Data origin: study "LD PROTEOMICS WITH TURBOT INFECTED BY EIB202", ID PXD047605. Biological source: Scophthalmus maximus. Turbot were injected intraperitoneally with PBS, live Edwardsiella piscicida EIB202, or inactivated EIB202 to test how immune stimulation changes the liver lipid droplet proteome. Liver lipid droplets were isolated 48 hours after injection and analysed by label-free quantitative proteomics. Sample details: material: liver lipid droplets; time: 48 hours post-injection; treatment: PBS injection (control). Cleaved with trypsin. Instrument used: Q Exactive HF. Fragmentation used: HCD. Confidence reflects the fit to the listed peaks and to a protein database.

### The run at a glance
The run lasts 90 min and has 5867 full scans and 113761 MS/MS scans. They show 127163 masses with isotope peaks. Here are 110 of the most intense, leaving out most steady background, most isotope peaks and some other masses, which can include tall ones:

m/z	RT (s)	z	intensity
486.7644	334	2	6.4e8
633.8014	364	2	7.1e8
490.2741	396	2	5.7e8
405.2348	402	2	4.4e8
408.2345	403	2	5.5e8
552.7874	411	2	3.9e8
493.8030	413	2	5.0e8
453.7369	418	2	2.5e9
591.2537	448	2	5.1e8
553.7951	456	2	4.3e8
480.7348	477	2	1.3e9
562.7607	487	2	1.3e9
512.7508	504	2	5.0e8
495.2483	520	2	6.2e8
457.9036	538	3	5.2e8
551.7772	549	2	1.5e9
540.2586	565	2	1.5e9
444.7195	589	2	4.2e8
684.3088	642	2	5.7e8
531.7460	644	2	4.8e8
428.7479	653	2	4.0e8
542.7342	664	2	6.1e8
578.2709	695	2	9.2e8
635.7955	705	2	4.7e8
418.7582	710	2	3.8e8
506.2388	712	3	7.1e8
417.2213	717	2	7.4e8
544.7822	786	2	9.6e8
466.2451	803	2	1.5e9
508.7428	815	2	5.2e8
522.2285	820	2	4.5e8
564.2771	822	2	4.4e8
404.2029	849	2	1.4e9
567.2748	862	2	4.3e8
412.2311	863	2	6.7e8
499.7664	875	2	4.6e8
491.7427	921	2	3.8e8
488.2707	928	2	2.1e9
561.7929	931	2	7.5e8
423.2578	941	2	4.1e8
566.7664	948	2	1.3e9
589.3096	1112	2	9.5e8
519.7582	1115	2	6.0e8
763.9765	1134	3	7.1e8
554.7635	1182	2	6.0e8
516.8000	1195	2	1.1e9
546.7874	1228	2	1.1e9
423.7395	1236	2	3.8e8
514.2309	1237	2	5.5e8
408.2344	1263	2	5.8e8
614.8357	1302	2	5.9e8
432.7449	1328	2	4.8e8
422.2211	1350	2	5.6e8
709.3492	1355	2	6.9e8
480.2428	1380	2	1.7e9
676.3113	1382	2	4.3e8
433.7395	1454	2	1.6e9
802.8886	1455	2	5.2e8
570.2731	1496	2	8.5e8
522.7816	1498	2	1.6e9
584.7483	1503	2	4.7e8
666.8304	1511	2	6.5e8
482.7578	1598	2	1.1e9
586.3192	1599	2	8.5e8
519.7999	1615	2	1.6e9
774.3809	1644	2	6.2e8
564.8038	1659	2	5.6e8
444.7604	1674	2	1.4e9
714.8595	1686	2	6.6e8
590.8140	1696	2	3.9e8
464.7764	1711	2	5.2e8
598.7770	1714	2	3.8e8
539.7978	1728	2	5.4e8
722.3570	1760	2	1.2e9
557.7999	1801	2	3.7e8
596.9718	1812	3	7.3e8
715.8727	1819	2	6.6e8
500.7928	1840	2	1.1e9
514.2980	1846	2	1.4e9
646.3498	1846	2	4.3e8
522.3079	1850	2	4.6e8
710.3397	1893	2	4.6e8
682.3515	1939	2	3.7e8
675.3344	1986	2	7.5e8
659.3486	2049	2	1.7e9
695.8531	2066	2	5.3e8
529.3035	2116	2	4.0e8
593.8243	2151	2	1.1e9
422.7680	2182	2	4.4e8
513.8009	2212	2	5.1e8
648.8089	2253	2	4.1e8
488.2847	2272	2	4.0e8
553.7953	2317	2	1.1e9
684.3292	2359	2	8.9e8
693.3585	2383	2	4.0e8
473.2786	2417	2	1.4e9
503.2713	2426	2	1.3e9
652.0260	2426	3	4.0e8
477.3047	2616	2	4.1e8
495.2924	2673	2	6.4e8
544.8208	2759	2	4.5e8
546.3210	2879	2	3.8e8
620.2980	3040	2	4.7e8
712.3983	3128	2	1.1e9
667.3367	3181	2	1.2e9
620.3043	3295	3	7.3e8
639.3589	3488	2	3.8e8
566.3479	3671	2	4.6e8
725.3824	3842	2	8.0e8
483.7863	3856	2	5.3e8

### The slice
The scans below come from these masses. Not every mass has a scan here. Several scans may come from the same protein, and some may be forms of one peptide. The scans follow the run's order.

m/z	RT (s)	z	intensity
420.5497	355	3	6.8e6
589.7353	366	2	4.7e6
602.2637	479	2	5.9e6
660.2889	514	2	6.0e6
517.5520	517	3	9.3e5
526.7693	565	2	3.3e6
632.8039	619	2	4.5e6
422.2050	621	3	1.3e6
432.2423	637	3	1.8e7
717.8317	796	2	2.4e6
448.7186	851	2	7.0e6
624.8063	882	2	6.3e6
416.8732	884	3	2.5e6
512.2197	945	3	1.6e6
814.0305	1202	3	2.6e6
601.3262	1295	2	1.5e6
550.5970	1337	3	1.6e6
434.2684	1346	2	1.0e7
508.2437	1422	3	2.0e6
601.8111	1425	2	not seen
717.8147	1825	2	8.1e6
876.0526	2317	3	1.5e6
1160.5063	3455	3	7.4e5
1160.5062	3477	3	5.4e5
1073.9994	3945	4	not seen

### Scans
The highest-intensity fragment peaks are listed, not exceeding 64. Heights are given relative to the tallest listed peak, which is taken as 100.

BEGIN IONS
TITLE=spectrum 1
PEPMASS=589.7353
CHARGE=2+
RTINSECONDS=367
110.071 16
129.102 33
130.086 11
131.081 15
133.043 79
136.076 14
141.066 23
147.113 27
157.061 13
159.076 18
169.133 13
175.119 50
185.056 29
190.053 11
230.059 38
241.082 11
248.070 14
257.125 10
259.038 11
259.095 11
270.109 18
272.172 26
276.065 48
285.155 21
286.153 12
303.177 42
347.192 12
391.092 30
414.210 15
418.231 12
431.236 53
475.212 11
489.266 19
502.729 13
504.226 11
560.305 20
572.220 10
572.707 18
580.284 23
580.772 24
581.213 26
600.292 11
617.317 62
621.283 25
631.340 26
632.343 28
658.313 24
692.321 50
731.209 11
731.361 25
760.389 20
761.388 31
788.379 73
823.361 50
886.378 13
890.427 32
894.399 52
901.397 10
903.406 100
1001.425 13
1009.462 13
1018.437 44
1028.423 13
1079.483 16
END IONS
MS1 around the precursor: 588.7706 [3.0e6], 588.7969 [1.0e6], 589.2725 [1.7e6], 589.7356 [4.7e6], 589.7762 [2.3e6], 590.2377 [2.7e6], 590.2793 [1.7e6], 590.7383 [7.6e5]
Possible peptides:
1. C[Carbamidomethyl]DDGNWQQR (prob. 0.99)
Peaks accounted for: {"175.119": "y1+", "303.177": "y2+", "431.236": "y3+", "617.317": "y4+", "731.361": "y5+", "788.379": "y6+", "903.406": "y7+", "1018.437": "y8+", "276.065": "b2+", "391.092": "b3+", "286.153": "y2-NH3+", "414.210": "y3-NH3+", "600.292": "y4-NH3+", "886.378": "y7-NH3+", "731.209": "b6-NH3+", "133.043": "a1+", "248.070": "a2+", "257.125": "int(QQ)"}
Likely interfering peptide: VGQAMASTEER, 2+, precursor 589.78. Ions: b3+ 285.155, y5+ 621.283, y6+ 692.321, y7+ 823.361, y8+ 894.399, y10+ 1079.483

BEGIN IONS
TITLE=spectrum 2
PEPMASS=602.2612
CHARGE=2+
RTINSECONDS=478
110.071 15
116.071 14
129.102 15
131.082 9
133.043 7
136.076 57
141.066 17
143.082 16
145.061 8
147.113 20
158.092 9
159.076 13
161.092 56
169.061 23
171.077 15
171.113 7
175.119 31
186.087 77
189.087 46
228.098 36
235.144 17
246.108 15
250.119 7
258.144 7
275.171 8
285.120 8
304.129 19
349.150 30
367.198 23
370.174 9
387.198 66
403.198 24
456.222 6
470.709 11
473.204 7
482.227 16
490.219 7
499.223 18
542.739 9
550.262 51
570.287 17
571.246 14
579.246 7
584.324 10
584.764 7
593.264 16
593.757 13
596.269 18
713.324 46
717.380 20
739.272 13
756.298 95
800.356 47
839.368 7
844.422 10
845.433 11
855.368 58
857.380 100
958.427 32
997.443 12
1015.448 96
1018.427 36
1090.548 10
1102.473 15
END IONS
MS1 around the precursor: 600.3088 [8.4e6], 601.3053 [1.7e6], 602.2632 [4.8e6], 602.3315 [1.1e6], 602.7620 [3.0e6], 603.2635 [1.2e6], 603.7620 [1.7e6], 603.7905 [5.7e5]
Possible peptides:
1. ANYVC[Carbamidomethyl]NN[Deamidated]GYK (prob. 0.99)
Peaks accounted for: {"147.113": "y1+", "367.198": "y3+", "482.227": "y4+", "596.269": "y5+", "756.298": "y6+", "855.368": "y7+", "1018.427": "y8+", "186.087": "b2+", "349.150": "b3+", "129.102": "y1-H2O+", "579.246": "y5-NH3+", "739.272": "y6-NH3+", "169.061": "b2-NH3+", "158.092": "a2+", "133.043": "immonium C(cam)", "136.076": "immonium Y"}

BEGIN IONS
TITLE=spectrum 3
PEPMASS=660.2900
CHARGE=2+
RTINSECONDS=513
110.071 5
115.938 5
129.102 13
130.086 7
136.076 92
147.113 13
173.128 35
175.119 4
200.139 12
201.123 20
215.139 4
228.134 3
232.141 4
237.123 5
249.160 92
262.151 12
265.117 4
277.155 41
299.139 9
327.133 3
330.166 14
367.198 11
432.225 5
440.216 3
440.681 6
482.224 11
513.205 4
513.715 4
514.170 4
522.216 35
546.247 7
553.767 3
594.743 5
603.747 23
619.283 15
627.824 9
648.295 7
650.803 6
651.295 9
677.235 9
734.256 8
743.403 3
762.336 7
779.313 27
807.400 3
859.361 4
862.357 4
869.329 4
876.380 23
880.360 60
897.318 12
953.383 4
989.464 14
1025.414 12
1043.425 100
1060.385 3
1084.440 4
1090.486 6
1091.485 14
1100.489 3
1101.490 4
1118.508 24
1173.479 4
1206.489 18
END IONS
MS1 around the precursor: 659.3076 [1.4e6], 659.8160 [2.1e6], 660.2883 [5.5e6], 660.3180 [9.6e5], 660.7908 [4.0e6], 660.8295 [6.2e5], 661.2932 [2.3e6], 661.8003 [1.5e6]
Possible peptides:
1. LYYTC[Carbamidomethyl]HDGYK (prob. 0.99)
Peaks accounted for: {"147.113": "y1+", "367.198": "y3+", "482.224": "y4+", "619.283": "y5+", "779.313": "y6+", "880.360": "y7+", "440.681": "y7++", "1043.425": "y8+", "522.216": "y8++", "1206.489": "y9+", "603.747": "y9++", "277.155": "b2+", "440.216": "b3+", "953.383": "b7+", "129.102": "y1-H2O+", "130.086": "y1-NH3+", "862.357": "y7-H2O+", "1025.414": "y8-H2O+", "594.743": "y9-H2O++", "249.160": "a2+", "237.123": "int(YT-CO)", "265.117": "int(YT)", "299.139": "int(YY-CO)", "327.133": "int(YY)", "514.170": "int(TC[Carbamidomethyl]HD)", "110.071": "immonium H", "136.076": "immonium Y"}

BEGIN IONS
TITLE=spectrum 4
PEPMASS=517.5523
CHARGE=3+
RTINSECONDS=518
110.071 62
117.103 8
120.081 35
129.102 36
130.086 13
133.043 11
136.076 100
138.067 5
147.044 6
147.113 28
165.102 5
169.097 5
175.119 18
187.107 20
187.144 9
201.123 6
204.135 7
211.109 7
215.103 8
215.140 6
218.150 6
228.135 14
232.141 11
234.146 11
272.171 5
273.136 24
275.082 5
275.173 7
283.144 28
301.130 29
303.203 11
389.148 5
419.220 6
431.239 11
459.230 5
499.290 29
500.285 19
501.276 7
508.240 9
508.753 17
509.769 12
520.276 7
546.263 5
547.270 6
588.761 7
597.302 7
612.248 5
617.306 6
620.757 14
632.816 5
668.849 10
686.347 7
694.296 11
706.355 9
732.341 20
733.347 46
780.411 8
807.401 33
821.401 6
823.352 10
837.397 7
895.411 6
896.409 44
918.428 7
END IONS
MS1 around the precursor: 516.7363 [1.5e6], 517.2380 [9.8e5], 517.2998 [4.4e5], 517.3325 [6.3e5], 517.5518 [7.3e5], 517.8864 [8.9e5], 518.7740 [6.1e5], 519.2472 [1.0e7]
Possible peptides:
1. YFC[Carbamidomethyl]NEGYHM[Oxidation]VSK (prob. 0.99)
Peaks accounted for: {"147.113": "y1+", "234.146": "y2+", "617.306": "y5+", "837.397": "y7+", "620.757": "y10++", "694.296": "y11++", "129.102": "y1-H2O+", "130.086": "y1-NH3+", "588.761": "y10-CH4SO++", "612.248": "y10-NH3++", "283.144": "a2+", "110.071": "immonium H", "120.081": "immonium F", "133.043": "immonium C(cam)", "136.076": "immonium Y"}

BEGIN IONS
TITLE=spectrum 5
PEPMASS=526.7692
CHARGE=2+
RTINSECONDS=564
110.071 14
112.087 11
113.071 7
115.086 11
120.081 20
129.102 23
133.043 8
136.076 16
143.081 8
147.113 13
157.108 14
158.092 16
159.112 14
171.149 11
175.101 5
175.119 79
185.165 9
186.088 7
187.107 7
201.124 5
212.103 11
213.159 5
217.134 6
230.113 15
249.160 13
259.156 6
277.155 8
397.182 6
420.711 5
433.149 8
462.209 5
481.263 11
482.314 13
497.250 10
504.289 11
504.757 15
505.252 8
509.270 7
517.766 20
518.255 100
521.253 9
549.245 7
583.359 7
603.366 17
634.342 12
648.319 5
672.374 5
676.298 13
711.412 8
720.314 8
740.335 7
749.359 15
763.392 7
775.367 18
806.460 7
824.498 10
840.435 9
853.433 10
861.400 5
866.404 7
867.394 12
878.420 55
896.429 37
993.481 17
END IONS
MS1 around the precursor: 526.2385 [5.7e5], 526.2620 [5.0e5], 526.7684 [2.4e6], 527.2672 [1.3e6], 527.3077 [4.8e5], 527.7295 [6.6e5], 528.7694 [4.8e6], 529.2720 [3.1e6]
Possible peptides:
1. RFTVVC[Carbamidomethyl]DR (prob. 0.99)
Peaks accounted for: {"175.119": "y1+", "549.245": "y4+", "648.319": "y5+", "749.359": "y6+", "896.429": "y7+", "504.289": "b4+", "603.366": "b5+", "763.392": "b6+", "878.420": "b7+", "157.108": "y1-H2O+", "158.092": "y1-NH3+", "433.149": "y3-NH3+", "861.400": "b7-NH3+", "517.766": "precursor-H2O++", "518.255": "precursor-NH3++", "201.124": "int(TV)", "112.087": "immonium R-NH3", "120.081": "immonium F", "133.043": "immonium C(cam)"}

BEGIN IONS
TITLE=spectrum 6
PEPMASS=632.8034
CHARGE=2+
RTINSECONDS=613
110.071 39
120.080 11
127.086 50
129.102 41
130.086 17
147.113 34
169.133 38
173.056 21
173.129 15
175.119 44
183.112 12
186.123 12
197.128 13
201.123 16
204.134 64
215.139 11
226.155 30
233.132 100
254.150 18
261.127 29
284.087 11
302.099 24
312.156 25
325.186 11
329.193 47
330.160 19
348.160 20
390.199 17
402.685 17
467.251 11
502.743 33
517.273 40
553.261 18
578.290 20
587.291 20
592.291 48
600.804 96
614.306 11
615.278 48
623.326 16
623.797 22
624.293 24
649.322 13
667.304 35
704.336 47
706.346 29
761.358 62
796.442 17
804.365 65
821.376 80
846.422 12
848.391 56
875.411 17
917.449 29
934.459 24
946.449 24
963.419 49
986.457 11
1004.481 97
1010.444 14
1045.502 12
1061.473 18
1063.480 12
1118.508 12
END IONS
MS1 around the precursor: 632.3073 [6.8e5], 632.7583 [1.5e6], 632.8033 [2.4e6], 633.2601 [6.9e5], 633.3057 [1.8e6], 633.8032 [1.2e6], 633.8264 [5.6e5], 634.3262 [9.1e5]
Possible peptides:
1. M[Oxidation]ISLHNYGEGK (prob. 0.99)
Peaks accounted for: {"147.113": "y1+", "204.134": "y2+", "390.199": "y4+", "553.261": "y5+", "667.304": "y6+", "804.365": "y7+", "402.685": "y7++", "917.449": "y8+", "1004.481": "y9+", "502.743": "y9++", "261.127": "b2+", "348.160": "b3+", "875.411": "b7+", "1061.473": "b9+", "129.102": "y1-H2O+", "130.086": "y1-NH3+", "186.123": "y2-H2O+", "197.128": "b2-CH4SO+", "233.132": "a2+", "600.804": "precursor-CH4SO++", "623.797": "precursor-H2O++", "624.293": "precursor-NH3++", "110.071": "immonium H"}
Likely interfering peptide: DGEDSGPYDGPR, 2+, precursor 632.76. Ions: b2+ 173.056, y1+ 175.119, b3+ 302.099, y3+ 329.193, y6+ 704.336, y7+ 761.358, y8+ 848.391, y9+ 963.419

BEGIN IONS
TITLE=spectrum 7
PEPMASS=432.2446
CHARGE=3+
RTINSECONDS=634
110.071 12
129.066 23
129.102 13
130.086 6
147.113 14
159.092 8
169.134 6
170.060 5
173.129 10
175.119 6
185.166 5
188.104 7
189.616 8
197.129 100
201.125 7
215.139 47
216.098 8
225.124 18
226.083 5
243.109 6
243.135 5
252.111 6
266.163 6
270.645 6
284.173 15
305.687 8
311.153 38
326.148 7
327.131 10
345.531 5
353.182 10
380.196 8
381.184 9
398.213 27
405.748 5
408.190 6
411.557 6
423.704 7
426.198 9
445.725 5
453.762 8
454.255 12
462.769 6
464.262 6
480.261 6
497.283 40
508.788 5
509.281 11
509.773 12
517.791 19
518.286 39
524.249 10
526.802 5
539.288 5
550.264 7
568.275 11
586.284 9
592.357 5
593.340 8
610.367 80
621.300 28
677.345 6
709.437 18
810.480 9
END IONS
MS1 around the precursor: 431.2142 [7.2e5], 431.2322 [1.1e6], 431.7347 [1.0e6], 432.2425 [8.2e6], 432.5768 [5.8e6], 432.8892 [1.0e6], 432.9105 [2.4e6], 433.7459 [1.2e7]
Possible peptides:
1. EIQNTVIVNHK (prob. 0.90)
Peaks accounted for: {"147.113": "y1+", "284.173": "y2+", "398.213": "y3+", "497.283": "y4+", "610.367": "y5+", "305.687": "y5++", "709.437": "y6+", "810.480": "y7+", "405.748": "y7++", "462.769": "y8++", "526.802": "y9++", "243.135": "b2+", "586.284": "b5+", "129.102": "y1-H2O+", "130.086": "y1-NH3+", "266.163": "y2-H2O+", "381.184": "y3-NH3+", "480.261": "y4-NH3+", "593.340": "y5-NH3+", "453.762": "y8-H2O++", "454.255": "y8-NH3++", "517.791": "y9-H2O++", "518.286": "y9-NH3++", "225.124": "b2-H2O+", "353.182": "b3-H2O+", "568.275": "b5-H2O+", "215.139": "a2+", "173.129": "int(TV-CO)", "188.104": "int(NT-CO)", "201.125": "int(TV)", "216.098": "int(NT)", "243.109": "int(QN)", "252.111": "int(NH)", "464.262": "int(IVNH)", "110.071": "immonium H"}

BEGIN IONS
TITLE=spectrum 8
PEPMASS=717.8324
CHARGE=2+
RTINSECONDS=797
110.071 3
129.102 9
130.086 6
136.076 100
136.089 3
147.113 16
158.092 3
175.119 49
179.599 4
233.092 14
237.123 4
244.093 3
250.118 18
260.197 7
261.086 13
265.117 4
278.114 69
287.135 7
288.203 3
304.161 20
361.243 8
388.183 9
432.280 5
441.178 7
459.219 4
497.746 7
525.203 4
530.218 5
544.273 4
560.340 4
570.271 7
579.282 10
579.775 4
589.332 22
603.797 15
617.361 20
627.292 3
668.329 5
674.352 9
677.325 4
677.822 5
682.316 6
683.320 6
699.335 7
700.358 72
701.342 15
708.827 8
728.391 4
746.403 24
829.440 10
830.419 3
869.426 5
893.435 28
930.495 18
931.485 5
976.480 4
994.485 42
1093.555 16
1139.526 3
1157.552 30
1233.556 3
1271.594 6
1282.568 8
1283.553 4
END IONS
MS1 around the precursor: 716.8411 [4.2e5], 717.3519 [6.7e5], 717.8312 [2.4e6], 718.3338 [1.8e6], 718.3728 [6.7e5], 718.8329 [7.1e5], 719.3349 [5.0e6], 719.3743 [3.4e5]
Possible peptides:
1. YNYTM[Oxidation]EGQATIK (prob. 0.99)
Peaks accounted for: {"147.113": "y1+", "260.197": "y2+", "361.243": "y3+", "432.280": "y4+", "560.340": "y5+", "617.361": "y6+", "746.403": "y7+", "893.435": "y8+", "994.485": "y9+", "497.746": "y9++", "1157.552": "y10+", "579.282": "y10++", "1271.594": "y11+", "278.114": "b2+", "441.178": "b3+", "129.102": "y1-H2O+", "130.086": "y1-NH3+", "728.391": "y7-H2O+", "829.440": "y8-CH4SO+", "930.495": "y9-CH4SO+", "976.480": "y9-H2O+", "1093.555": "y10-CH4SO+", "570.271": "y10-H2O++", "627.292": "y11-H2O++", "261.086": "b2-NH3+", "525.203": "b4-NH3+", "250.118": "a2+", "708.827": "precursor-H2O++", "237.123": "int(YT-CO)", "265.117": "int(YT)", "136.076": "immonium Y"}

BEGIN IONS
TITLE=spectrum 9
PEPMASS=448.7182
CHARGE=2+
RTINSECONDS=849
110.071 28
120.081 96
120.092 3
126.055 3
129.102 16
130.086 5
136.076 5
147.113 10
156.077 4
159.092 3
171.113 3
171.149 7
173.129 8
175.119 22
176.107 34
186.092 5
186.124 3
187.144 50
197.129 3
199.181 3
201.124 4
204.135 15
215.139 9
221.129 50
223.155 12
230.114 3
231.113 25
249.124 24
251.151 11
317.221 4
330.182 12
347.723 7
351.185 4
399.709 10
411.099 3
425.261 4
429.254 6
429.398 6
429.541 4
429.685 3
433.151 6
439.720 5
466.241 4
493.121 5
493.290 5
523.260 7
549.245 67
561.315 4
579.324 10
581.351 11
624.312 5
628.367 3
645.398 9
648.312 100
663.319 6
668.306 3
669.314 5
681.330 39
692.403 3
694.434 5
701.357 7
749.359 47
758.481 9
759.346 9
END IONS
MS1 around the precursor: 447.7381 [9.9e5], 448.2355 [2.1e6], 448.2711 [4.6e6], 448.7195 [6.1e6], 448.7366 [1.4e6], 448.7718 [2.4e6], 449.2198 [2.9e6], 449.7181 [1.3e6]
Compared with scan 5, the neutral mass is about 156.10 Da lighter. Shared peaks include scan 5's y1+, y4+, y5+ and y6+.
Possible peptides:
1. FTVVC[Carbamidomethyl]DR (prob. 0.70)
Peaks accounted for: {"175.119": "y1+", "549.245": "y4+", "648.312": "y5+", "749.359": "y6+", "249.124": "b2+", "433.151": "y3-NH3+", "231.113": "b2-H2O+", "330.182": "b3-H2O+", "221.129": "a2+", "173.129": "int(TV-CO)", "201.124": "int(TV)", "120.081": "immonium F"}
Likely interfering peptide: HLQSLLGK, 2+, precursor 448.27. Ions: y1+ 147.113, y2+ 204.135, b2+ 251.151, b4+ 466.241, b5+ 579.324, b6+ 692.403, y7+ 758.481

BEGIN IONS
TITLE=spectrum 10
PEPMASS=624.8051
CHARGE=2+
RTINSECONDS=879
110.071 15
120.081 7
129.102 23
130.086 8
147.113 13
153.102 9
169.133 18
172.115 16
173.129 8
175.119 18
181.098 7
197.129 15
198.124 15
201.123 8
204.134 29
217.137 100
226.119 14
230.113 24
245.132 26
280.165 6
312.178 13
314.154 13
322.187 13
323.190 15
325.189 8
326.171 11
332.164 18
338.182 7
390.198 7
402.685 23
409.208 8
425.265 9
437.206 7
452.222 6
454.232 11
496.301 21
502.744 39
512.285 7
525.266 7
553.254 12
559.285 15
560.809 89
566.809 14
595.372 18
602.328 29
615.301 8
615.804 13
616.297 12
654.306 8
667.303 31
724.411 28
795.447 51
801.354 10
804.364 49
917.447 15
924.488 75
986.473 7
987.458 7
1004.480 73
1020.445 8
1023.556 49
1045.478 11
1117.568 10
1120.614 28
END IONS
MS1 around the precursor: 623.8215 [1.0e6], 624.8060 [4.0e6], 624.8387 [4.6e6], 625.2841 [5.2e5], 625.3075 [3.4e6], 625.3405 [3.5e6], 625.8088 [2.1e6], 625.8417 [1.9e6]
Against scan 6, this peptide measures about 16.00 Da lighter. Shared peaks include scan 6's y2+, y4+, y6+, y7+, y7++, y8+, y9+ and y9++. Shifted by that mass: scan 6's b2+ to 245.132, b3+ to 332.164, b9+ to 1045.478.
Possible peptides:
1. MISLHNYGEGK (prob. 0.99)
Peaks accounted for: {"147.113": "y1+", "204.134": "y2+", "390.198": "y4+", "667.303": "y6+", "804.364": "y7+", "402.685": "y7++", "917.447": "y8+", "1004.480": "y9+", "502.744": "y9++", "1117.568": "y10+", "559.285": "y10++", "245.132": "b2+", "332.164": "b3+", "1045.478": "b9+", "129.102": "y1-H2O+", "130.086": "y1-NH3+", "986.473": "y9-H2O+", "987.458": "y9-NH3+", "314.154": "b3-H2O+", "217.137": "a2+", "615.804": "precursor-H2O++", "616.297": "precursor-NH3++", "173.129": "int(IS-CO)", "201.123": "int(IS)", "338.182": "int(SLH)", "452.222": "int(SLHN)", "110.071": "immonium H"}

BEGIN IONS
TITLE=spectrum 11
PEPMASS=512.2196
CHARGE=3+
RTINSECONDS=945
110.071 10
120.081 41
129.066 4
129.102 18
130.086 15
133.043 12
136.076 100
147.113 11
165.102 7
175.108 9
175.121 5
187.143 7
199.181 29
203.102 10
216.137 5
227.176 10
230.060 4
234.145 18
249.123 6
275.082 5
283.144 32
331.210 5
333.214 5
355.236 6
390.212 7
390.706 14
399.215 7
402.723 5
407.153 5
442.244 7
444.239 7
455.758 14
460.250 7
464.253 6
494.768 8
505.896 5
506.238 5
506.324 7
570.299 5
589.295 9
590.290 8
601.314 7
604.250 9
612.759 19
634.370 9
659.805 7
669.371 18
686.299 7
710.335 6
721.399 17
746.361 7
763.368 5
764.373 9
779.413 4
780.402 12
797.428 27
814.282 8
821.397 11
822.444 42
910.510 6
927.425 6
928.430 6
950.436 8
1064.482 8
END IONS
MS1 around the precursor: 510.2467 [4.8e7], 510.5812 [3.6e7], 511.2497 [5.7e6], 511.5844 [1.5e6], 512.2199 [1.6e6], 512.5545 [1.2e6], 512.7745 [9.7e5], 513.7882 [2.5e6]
Relative to scan 4, this peptide measures about 16.00 Da lighter. The peaks in common include scan 4's y1+ and y2+. Moved by the same mass, divided by the ion's charge: scan 4's y5+ to 601.314, y7+ to 821.397, y10++ to 612.759, y11++ to 686.299.
Possible peptides:
1. YFC[Carbamidomethyl]NEGYHMVSK (prob. 0.99)
Peaks accounted for: {"147.113": "y1+", "234.145": "y2+", "333.214": "y3+", "464.253": "y4+", "601.314": "y5+", "764.373": "y6+", "821.397": "y7+", "950.436": "y8+", "1064.482": "y9+", "612.759": "y10++", "686.299": "y11++", "129.102": "y1-H2O+", "130.086": "y1-NH3+", "216.137": "y2-H2O+", "746.361": "y6-H2O+", "604.250": "y10-NH3++", "283.144": "a2+", "275.082": "int(C[Carbamidomethyl]N)", "110.071": "immonium H", "120.081": "immonium F", "133.043": "immonium C(cam)", "136.076": "immonium Y"}

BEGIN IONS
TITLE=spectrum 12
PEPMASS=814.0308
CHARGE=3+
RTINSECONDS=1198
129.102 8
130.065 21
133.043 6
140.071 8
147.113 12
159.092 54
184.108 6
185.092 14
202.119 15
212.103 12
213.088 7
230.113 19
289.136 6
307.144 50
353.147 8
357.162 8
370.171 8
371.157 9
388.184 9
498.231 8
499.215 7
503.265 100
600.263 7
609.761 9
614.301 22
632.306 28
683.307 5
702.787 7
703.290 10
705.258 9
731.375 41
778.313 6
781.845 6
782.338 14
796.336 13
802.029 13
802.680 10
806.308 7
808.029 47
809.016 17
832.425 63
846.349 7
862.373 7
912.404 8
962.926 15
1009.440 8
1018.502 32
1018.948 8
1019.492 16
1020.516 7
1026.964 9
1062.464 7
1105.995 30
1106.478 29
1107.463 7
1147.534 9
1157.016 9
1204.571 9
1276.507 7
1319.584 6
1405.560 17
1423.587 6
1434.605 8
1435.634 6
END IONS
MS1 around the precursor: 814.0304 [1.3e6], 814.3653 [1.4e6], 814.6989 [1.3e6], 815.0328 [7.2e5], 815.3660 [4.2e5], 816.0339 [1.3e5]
Possible peptides:
1. QTSAQTTC[Carbamidomethyl]KDDGEWTVEPVC[Carbamidomethyl]K (prob. 0.99)
Peaks accounted for: {"147.113": "y1+", "307.144": "y2+", "503.265": "y4+", "632.306": "y5+", "731.375": "y6+", "832.425": "y7+", "1018.502": "y8+", "1147.534": "y9+", "1204.571": "y10+", "1319.584": "y11+", "1434.605": "y12+", "912.404": "y15++", "962.926": "y16++", "1026.964": "y17++", "1062.464": "y18++", "1105.995": "y19++", "230.113": "b2+", "388.184": "b4+", "129.102": "y1-H2O+", "614.301": "y5-H2O+", "212.103": "b2-H2O+", "213.088": "b2-NH3+", "370.171": "b4-H2O+", "371.157": "b4-NH3+", "498.231": "b5-H2O+", "499.215": "b5-NH3+", "600.263": "b6-NH3+", "609.761": "b11-H2O++", "1276.507": "b12-NH3+", "1405.560": "b13-NH3+", "702.787": "b13-H2O++", "703.290": "b13-NH3++", "846.349": "b15-H2O++", "1009.440": "b18-NH3++", "202.119": "a2+", "808.029": "precursor-H2O+++", "133.043": "immonium C(cam)", "159.092": "immonium W"}

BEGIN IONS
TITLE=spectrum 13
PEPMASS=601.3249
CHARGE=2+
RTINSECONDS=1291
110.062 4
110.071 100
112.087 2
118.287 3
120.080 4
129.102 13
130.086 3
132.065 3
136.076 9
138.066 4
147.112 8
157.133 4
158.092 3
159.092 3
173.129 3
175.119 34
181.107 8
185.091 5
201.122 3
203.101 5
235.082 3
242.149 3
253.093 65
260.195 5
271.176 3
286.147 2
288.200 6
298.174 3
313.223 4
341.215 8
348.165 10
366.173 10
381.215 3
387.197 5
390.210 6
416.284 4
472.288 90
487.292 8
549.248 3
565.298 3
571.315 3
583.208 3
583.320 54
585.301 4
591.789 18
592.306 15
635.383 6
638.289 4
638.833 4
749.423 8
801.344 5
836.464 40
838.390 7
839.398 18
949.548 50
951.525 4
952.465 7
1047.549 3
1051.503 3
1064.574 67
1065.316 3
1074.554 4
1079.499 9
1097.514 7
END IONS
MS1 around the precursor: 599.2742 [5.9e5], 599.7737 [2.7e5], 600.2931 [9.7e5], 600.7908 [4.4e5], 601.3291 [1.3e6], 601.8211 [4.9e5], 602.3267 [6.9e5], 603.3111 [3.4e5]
Possible peptides:
1. HDISNAYILR (prob. 0.90)
Peaks accounted for: {"175.119": "y1+", "288.200": "y2+", "635.383": "y5+", "749.423": "y6+", "836.464": "y7+", "949.548": "y8+", "1064.574": "y9+", "253.093": "b2+", "366.173": "b3+", "638.289": "b6+", "801.344": "b7+", "158.092": "y1-NH3+", "271.176": "y2-NH3+", "1047.549": "y9-NH3+", "235.082": "b2-H2O+", "348.165": "b3-H2O+", "549.248": "b5-H2O+", "592.306": "precursor-H2O++", "173.129": "int(IS-CO)", "201.122": "int(IS)", "110.071": "immonium H", "112.087": "immonium R-NH3", "136.076": "immonium Y"}

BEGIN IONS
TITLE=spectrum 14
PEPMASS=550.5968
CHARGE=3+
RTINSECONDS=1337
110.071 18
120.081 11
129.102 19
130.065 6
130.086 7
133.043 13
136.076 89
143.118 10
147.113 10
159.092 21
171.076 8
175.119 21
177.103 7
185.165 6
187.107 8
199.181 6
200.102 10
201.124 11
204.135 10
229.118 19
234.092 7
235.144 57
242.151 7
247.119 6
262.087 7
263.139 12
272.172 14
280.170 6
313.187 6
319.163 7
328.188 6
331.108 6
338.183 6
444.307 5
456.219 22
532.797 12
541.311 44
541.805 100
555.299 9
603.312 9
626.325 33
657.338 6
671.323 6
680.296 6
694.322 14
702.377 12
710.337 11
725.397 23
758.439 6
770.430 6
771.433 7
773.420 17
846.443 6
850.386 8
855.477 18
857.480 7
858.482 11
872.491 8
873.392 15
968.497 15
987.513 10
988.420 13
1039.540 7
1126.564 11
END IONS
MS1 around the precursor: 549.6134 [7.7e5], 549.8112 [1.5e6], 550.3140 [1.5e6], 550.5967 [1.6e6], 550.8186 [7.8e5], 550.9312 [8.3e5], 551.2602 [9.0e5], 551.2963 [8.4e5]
Possible peptides:
1. YVC[Carbamidomethyl]TSAGWVAVHDGK (prob. 0.99)
Peaks accounted for: {"147.113": "y1+", "204.135": "y2+", "319.163": "y3+", "456.219": "y4+", "626.325": "y6+", "725.397": "y7+", "968.497": "y9+", "1039.540": "y10+", "1126.564": "y11+", "694.322": "y13++", "263.139": "b2+", "129.102": "y1-H2O+", "130.086": "y1-NH3+", "187.107": "y2-NH3+", "235.144": "a2+", "110.071": "immonium H", "133.043": "immonium C(cam)", "136.076": "immonium Y", "159.092": "immonium W"}

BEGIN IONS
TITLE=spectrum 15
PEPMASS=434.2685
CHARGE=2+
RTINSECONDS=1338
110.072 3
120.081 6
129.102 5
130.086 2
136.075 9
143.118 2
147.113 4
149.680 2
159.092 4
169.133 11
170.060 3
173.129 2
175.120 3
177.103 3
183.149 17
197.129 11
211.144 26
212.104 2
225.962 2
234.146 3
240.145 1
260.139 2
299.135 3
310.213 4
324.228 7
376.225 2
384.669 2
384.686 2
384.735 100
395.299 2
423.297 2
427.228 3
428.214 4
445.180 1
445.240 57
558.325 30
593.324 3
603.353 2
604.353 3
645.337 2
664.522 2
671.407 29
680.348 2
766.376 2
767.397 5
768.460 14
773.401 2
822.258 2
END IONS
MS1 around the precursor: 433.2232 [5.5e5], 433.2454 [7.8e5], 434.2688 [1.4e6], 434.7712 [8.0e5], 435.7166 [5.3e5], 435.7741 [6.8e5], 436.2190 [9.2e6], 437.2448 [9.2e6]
Possible peptides:
1. VPLIPNSK (prob. 0.99)
Peaks accounted for: {"147.113": "y1+", "234.146": "y2+", "445.240": "y4+", "558.325": "y5+", "671.407": "y6+", "768.460": "y7+", "384.735": "y7++", "197.129": "b2+", "310.213": "b3+", "423.297": "b4+", "129.102": "y1-H2O+", "130.086": "y1-NH3+", "427.228": "y4-H2O+", "428.214": "y4-NH3+", "376.225": "y7-NH3++", "169.133": "a2+", "395.299": "a4+", "183.149": "int(PL-CO)", "211.144": "int(PL)", "212.104": "int(PN)", "299.135": "int(PNS)", "324.228": "int(PLI)"}

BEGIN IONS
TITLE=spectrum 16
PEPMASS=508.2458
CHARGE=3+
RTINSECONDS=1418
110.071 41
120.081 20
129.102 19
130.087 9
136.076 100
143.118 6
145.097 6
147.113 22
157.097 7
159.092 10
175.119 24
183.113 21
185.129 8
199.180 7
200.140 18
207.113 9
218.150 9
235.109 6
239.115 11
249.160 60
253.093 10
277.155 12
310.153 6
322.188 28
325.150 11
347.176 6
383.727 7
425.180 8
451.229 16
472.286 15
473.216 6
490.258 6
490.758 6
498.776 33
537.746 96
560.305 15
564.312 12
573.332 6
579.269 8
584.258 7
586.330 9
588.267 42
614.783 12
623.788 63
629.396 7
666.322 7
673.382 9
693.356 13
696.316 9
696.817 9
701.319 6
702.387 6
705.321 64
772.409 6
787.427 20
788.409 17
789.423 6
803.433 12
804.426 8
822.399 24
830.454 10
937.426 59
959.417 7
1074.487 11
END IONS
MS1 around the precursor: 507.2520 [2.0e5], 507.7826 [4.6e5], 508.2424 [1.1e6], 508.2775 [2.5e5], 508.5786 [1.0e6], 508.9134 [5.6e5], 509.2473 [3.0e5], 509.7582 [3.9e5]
Possible peptides:
1. LYATHDEEIEFR (prob. 0.99)
Peaks accounted for: {"175.119": "y1+", "322.188": "y2+", "451.229": "y3+", "564.312": "y4+", "693.356": "y5+", "822.399": "y6+", "937.426": "y7+", "1074.487": "y8+", "537.746": "y8++", "588.267": "y9++", "623.788": "y10++", "705.321": "y11++", "277.155": "b2+", "701.319": "b6+", "959.417": "b8+", "579.269": "y9-H2O++", "614.783": "y10-H2O++", "696.316": "y11-H2O++", "249.160": "a2+", "207.113": "int(YA-CO)", "235.109": "int(YA)", "239.115": "int(TH)", "253.093": "int(HD)", "310.153": "int(ATH)", "425.180": "int(ATHD)", "473.216": "int(YATH)", "110.071": "immonium H", "120.081": "immonium F", "136.076": "immonium Y", "696.817": "y11-H2O++ isotope"}

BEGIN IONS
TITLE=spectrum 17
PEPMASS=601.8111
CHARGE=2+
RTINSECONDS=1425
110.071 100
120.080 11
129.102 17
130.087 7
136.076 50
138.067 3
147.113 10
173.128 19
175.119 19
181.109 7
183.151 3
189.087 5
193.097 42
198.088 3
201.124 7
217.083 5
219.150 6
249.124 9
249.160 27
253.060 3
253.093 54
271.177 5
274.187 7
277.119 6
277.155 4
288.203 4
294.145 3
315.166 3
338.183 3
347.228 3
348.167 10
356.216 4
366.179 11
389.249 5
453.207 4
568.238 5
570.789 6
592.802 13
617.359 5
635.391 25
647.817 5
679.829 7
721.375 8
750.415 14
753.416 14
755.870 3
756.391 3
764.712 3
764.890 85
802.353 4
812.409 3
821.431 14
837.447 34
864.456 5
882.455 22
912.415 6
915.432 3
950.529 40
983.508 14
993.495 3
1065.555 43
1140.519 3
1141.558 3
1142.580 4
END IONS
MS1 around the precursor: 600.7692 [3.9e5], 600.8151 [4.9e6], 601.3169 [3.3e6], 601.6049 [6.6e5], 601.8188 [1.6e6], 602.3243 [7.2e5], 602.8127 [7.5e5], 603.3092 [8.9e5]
Relative to scan 13, this peptide measures about 0.97 Da heavier. The peaks in common include that scan's b2+, b3+, y1+, y2+ and y5+. Moved by the same mass: scan 13's y7+ to 837.447, y8+ to 950.529, y9+ to 1065.555.
Possible peptides:
1. HDISN[Deamidated]AYILR (prob. 0.99)
Peaks accounted for: {"175.119": "y1+", "288.203": "y2+", "635.391": "y5+", "750.415": "y6+", "837.447": "y7+", "950.529": "y8+", "1065.555": "y9+", "253.093": "b2+", "366.179": "b3+", "453.207": "b4+", "568.238": "b5+", "915.432": "b8+", "271.177": "y2-NH3+", "348.167": "b3-H2O+", "338.183": "a3+", "592.802": "precursor-H2O++", "173.128": "int(IS-CO)", "201.124": "int(IS)", "249.160": "int(YI-CO)", "277.155": "int(YI)", "110.071": "immonium H", "136.076": "immonium Y"}

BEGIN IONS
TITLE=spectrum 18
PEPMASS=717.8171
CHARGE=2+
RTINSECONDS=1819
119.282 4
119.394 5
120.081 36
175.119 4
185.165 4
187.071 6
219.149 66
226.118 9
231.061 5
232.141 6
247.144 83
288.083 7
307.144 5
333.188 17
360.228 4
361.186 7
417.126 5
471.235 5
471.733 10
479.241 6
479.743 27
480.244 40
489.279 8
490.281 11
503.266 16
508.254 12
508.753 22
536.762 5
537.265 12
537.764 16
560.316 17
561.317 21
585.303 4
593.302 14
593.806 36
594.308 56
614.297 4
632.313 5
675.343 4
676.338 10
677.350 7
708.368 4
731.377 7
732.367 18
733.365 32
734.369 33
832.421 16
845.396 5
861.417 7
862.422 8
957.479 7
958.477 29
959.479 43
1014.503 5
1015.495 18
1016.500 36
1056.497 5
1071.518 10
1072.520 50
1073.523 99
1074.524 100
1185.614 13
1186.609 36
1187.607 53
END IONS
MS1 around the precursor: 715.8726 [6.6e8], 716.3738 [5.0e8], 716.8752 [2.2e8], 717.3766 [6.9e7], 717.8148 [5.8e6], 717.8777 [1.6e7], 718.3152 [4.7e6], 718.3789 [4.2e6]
Compared with scan 12, this peptide measures about 1005.45 Da lighter. Shared peaks include scan 12's y2+, y4+, y5+, y6+ and y7+.
Possible peptides:
1. DDGEWTVEPVC[Carbamidomethyl]K (prob. 0.90)
Peaks accounted for: {"307.144": "y2+", "503.266": "y4+", "632.313": "y5+", "731.377": "y6+", "832.421": "y7+", "231.061": "b2+", "288.083": "b3+", "417.126": "b4+", "614.297": "y5-H2O+"}

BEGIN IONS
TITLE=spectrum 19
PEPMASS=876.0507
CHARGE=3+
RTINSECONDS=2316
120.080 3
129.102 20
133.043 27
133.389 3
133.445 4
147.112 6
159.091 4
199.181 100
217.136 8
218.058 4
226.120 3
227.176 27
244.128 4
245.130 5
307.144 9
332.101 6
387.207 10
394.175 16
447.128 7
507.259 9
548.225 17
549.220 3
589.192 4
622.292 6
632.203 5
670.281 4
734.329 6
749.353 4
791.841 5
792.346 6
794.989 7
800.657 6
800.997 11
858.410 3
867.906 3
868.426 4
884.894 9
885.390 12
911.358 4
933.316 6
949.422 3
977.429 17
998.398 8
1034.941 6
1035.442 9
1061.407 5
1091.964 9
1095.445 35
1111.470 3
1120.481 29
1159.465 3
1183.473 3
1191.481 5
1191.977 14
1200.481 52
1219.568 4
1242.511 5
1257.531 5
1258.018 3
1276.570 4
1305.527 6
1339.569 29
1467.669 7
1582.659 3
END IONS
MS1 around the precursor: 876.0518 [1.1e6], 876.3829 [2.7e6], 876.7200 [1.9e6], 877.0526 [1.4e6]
Possible peptides:
1. LIC[Carbamidomethyl]GNDGQWDKPFPSC[Carbamidomethyl]EDISC[Carbamidomethyl]K (prob. 0.99)
Peaks accounted for: {"147.112": "y1+", "307.144": "y2+", "394.175": "y3+", "507.259": "y4+", "622.292": "y5+", "911.358": "y7+", "998.398": "y8+", "1095.445": "y9+", "548.225": "y9++", "1242.511": "y10+", "1339.569": "y11+", "670.281": "y11++", "1467.669": "y12+", "734.329": "y12++", "1582.659": "y13+", "791.841": "y13++", "884.894": "y14++", "977.429": "y16++", "1034.941": "y17++", "1091.964": "y18++", "1120.481": "y19++", "1200.481": "y20++", "800.657": "y20+++", "227.176": "b2+", "387.207": "b3+", "1159.465": "b10+", "858.410": "b15++", "129.102": "y1-H2O+", "245.130": "y4-H2O++", "1111.470": "y19-H2O++", "1191.481": "y20-H2O++", "1191.977": "y20-NH3++", "199.181": "a2+", "218.058": "int(C[Carbamidomethyl]G)", "244.128": "int(DK)", "332.101": "int(C[Carbamidomethyl]GN)", "447.128": "int(C[Carbamidomethyl]GND)", "589.192": "int(PSC[Carbamidomethyl]ED)", "120.080": "immonium F", "133.043": "immonium C(cam)", "159.091": "immonium W", "792.346": "y13++ isotope", "800.997": "y20+++ isotope", "885.390": "y14++ isotope", "1035.442": "y17++ isotope"}

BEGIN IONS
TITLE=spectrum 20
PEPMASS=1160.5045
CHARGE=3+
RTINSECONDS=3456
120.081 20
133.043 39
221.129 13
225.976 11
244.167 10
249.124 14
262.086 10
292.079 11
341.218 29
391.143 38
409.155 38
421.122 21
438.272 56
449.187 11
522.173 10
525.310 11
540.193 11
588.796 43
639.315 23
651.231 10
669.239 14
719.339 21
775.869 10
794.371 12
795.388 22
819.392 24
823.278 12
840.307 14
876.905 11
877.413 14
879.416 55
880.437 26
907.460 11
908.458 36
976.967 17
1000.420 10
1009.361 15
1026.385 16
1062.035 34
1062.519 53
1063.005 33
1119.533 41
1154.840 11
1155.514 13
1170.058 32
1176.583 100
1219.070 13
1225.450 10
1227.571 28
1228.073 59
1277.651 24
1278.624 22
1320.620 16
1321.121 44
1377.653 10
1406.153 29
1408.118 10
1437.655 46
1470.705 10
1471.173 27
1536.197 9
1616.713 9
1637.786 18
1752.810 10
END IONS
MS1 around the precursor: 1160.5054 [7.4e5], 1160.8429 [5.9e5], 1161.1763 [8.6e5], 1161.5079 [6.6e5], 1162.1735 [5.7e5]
Possible peptides:
1. FTC[Carbamidomethyl]MEGNWDTN[Deamidated]GLSLDSIC[Carbamidomethyl]TPTVGHC[Carbamidomethyl]SPPPK (prob. 0.95)
Peaks accounted for: {"244.167": "y2+", "341.218": "y3+", "438.272": "y4+", "525.310": "y5+", "879.416": "y8+", "1176.583": "y11+", "588.796": "y11++", "1277.651": "y12+", "639.315": "y12++", "1437.655": "y13+", "719.339": "y13++", "775.869": "y14++", "1637.786": "y15+", "819.392": "y15++", "1752.810": "y16+", "876.905": "y16++", "976.967": "y18++", "1062.035": "y20++", "1119.533": "y21++", "1170.058": "y22++", "1227.571": "y23++", "1320.620": "y24++", "1377.653": "y25++", "1406.153": "y26++", "1536.197": "y28++", "249.124": "b2+", "409.155": "b3+", "540.193": "b4+", "669.239": "b5+", "840.307": "b7+", "1026.385": "b8+", "1062.519": "y10-NH3+", "1219.070": "y23-NH3++", "391.143": "b3-H2O+", "651.231": "b5-H2O+", "823.278": "b7-NH3+", "1009.361": "b8-NH3+", "1225.450": "b10-NH3+", "221.129": "a2+", "1154.840": "precursor-NH3+++", "262.086": "int(TC[Carbamidomethyl])", "292.079": "int(C[Carbamidomethyl]M)", "421.122": "int(C[Carbamidomethyl]ME)", "522.173": "int(TC[Carbamidomethyl]ME)", "120.081": "immonium F", "133.043": "immonium C(cam)", "877.413": "y16++ isotope", "1228.073": "y23++ isotope", "1321.121": "y24++ isotope"}

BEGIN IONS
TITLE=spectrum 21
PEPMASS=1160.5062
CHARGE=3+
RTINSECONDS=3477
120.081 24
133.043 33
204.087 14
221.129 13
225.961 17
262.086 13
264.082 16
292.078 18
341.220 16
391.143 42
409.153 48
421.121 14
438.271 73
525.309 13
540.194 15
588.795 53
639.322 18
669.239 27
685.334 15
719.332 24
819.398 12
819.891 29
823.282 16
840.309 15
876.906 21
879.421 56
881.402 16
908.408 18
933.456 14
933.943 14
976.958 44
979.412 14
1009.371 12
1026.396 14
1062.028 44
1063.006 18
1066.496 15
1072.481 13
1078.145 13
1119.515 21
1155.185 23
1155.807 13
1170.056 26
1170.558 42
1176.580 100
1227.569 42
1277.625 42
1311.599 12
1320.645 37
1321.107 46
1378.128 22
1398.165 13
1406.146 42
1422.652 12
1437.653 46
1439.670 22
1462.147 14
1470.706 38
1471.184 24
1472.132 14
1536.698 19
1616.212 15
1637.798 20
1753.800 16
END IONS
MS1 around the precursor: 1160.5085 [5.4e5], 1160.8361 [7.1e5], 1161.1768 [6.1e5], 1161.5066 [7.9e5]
Same precursor as scan 20 and at about the same time. The peaks in common include that scan's y15++, y16++, y18++, y20++, y21++, y22++, y23++ and y26++.
Possible peptides:
1. FTC[Carbamidomethyl]MEGNWDTN[Deamidated]GLSLDSIC[Carbamidomethyl]TPTVGHC[Carbamidomethyl]SPPPK (prob. 0.98)
Peaks accounted for: {"341.220": "y3+", "438.271": "y4+", "525.309": "y5+", "685.334": "y6+", "879.421": "y8+", "1176.580": "y11+", "588.795": "y11++", "1277.625": "y12+", "639.322": "y12++", "1437.653": "y13+", "719.332": "y13++", "1637.798": "y15+", "819.398": "y15++", "876.906": "y16++", "933.456": "y17++", "976.958": "y18++", "1062.028": "y20++", "1119.515": "y21++", "1170.056": "y22++", "1227.569": "y23++", "1406.146": "y26++", "1616.212": "y29++", "409.153": "b3+", "540.194": "b4+", "669.239": "b5+", "840.309": "b7+", "1026.396": "b8+", "1311.599": "y24-H2O++", "1462.147": "y27-NH3++", "391.143": "b3-H2O+", "823.282": "b7-NH3+", "1009.371": "b8-NH3+", "221.129": "a2+", "262.086": "int(TC[Carbamidomethyl])", "264.082": "int(C[Carbamidomethyl]M-CO)", "292.078": "int(C[Carbamidomethyl]M)", "421.121": "int(C[Carbamidomethyl]ME)", "120.081": "immonium F", "133.043": "immonium C(cam)", "1170.558": "y22++ isotope"}

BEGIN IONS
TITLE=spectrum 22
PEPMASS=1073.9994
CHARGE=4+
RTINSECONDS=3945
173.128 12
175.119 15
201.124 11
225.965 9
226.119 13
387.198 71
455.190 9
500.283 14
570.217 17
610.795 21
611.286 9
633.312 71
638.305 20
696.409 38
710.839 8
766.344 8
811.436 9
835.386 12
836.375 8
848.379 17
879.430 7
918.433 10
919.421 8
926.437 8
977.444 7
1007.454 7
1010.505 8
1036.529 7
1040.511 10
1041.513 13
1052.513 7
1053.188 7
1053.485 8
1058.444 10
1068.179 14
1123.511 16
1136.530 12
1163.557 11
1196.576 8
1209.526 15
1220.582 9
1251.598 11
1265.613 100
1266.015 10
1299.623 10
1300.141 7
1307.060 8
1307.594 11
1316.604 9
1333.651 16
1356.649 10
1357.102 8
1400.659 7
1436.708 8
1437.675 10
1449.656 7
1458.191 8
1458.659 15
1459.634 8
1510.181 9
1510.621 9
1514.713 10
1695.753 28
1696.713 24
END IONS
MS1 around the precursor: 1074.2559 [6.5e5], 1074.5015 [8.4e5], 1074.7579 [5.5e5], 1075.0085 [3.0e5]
Possible peptides:
1. WTNHVPIC[Carbamidomethyl]DPLSC[Carbamidomethyl]DPPPDDAEITVQGLPQNDDPVLPDR (prob. 0.90)
Peaks accounted for: {"175.119": "y1+", "387.198": "y3+", "500.283": "y4+", "696.409": "y6+", "811.436": "y7+", "1040.511": "y9+", "1265.613": "y11+", "633.312": "y11++", "1299.623": "y24++", "638.305": "b5+", "1123.511": "b9+", "1333.651": "b11+", "710.839": "b12++", "1695.753": "b14+", "848.379": "b14++", "1514.713": "b27++", "1316.604": "b11-NH3+", "1307.060": "b23-H2O++", "1357.102": "b24-NH3++", "1449.656": "b26-NH3++", "173.128": "int(LS-CO)", "201.124": "int(LS)", "226.119": "int(PQ)", "455.190": "int(PQND)", "570.217": "int(PQNDD)", "1041.513": "y9+ isotope"}

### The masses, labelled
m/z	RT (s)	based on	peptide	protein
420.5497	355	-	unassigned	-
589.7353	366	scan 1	C[Carbamidomethyl]DDGNWQQR	Sushi domain-containing protein (A0A8D3B9K5)
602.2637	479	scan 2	ANYVC[Carbamidomethyl]NN[Deamidated]GYK	Sushi domain-containing protein (A0A8D3B9K5)
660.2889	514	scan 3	LYYTC[Carbamidomethyl]HDGYK	Sushi domain-containing protein (A0A8D3B9K5)
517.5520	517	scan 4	YFC[Carbamidomethyl]NEGYHM[Oxidation]VSK	Sushi domain-containing protein (A0A8D3B9K5)
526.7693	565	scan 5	RFTVVC[Carbamidomethyl]DR	Sushi domain-containing protein (A0A8D3B9K5)
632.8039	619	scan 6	M[Oxidation]ISLHNYGEGK	Sushi domain-containing protein (A0A8D3B9K5)
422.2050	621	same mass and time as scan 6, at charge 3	M[Oxidation]ISLHNYGEGK	Sushi domain-containing protein (A0A8D3B9K5)
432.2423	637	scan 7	EIQNTVIVNHK	Sushi domain-containing protein (A0A8D3B9K5)
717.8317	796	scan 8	YNYTM[Oxidation]EGQATIK	Sushi domain-containing protein (A0A8D3B9K5)
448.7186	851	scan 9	FTVVC[Carbamidomethyl]DR (uncertain)	Sushi domain-containing protein (A0A8D3B9K5), if the peptide is right
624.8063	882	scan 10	MISLHNYGEGK	Sushi domain-containing protein (A0A8D3B9K5)
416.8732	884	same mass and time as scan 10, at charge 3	MISLHNYGEGK	Sushi domain-containing protein (A0A8D3B9K5)
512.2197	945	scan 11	YFC[Carbamidomethyl]NEGYHMVSK	Sushi domain-containing protein (A0A8D3B9K5)
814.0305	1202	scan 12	QTSAQTTC[Carbamidomethyl]KDDGEWTVEPVC[Carbamidomethyl]K	Sushi domain-containing protein (A0A8D3B9K5)
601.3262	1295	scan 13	HDISNAYILR	Sushi domain-containing protein (A0A8D3B9K5)
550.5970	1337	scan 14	YVC[Carbamidomethyl]TSAGWVAVHDGK	Sushi domain-containing protein (A0A8D3B9K5)
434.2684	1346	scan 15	VPLIPNSK	Sushi domain-containing protein (A0A8D3B9K5)
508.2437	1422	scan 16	LYATHDEEIEFR	Sushi domain-containing protein (A0A8D3B9K5)
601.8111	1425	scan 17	HDISN[Deamidated]AYILR	Sushi domain-containing protein (A0A8D3B9K5)
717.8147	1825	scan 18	DDGEWTVEPVC[Carbamidomethyl]K	Sushi domain-containing protein (A0A8D3B9K5)
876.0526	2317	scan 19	LIC[Carbamidomethyl]GNDGQWDKPFPSC[Carbamidomethyl]EDISC[Carbamidomethyl]K	Sushi domain-containing protein (A0A8D3B9K5)
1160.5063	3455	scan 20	FTC[Carbamidomethyl]MEGNWDTN[Deamidated]GLSLDSIC[Carbamidomethyl]TPTVGHC[Carbamidomethyl]SPPPK	Sushi domain-containing protein (A0A8D3B9K5)
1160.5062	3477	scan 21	FTC[Carbamidomethyl]MEGNWDTN[Deamidated]GLSLDSIC[Carbamidomethyl]TPTVGHC[Carbamidomethyl]SPPPK	Sushi domain-containing protein (A0A8D3B9K5)
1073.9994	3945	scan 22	WTNHVPIC[Carbamidomethyl]DPLSC[Carbamidomethyl]DPPPDDAEITVQGLPQNDDPVLPDR	Sushi domain-containing protein (A0A8D3B9K5)

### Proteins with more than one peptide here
- Scans 1, 2, 3, 4, 5, 6, 7, 8, 10, 11, 12, 13, 14, 15, 16, 17, 18, 19, 20, 21 and 22: 17 peptides of Sushi domain-containing protein (A0A8D3B9K5). These scans cover residues 312-332, 390-400, 409-418, 486-495, 518-525, 549-558, 590-608, 625-655, 681-701, 799-813, 846-857, 868-905, 924-945 and 1139-1150 of its 1177 residues. Scan 9 may belong here too.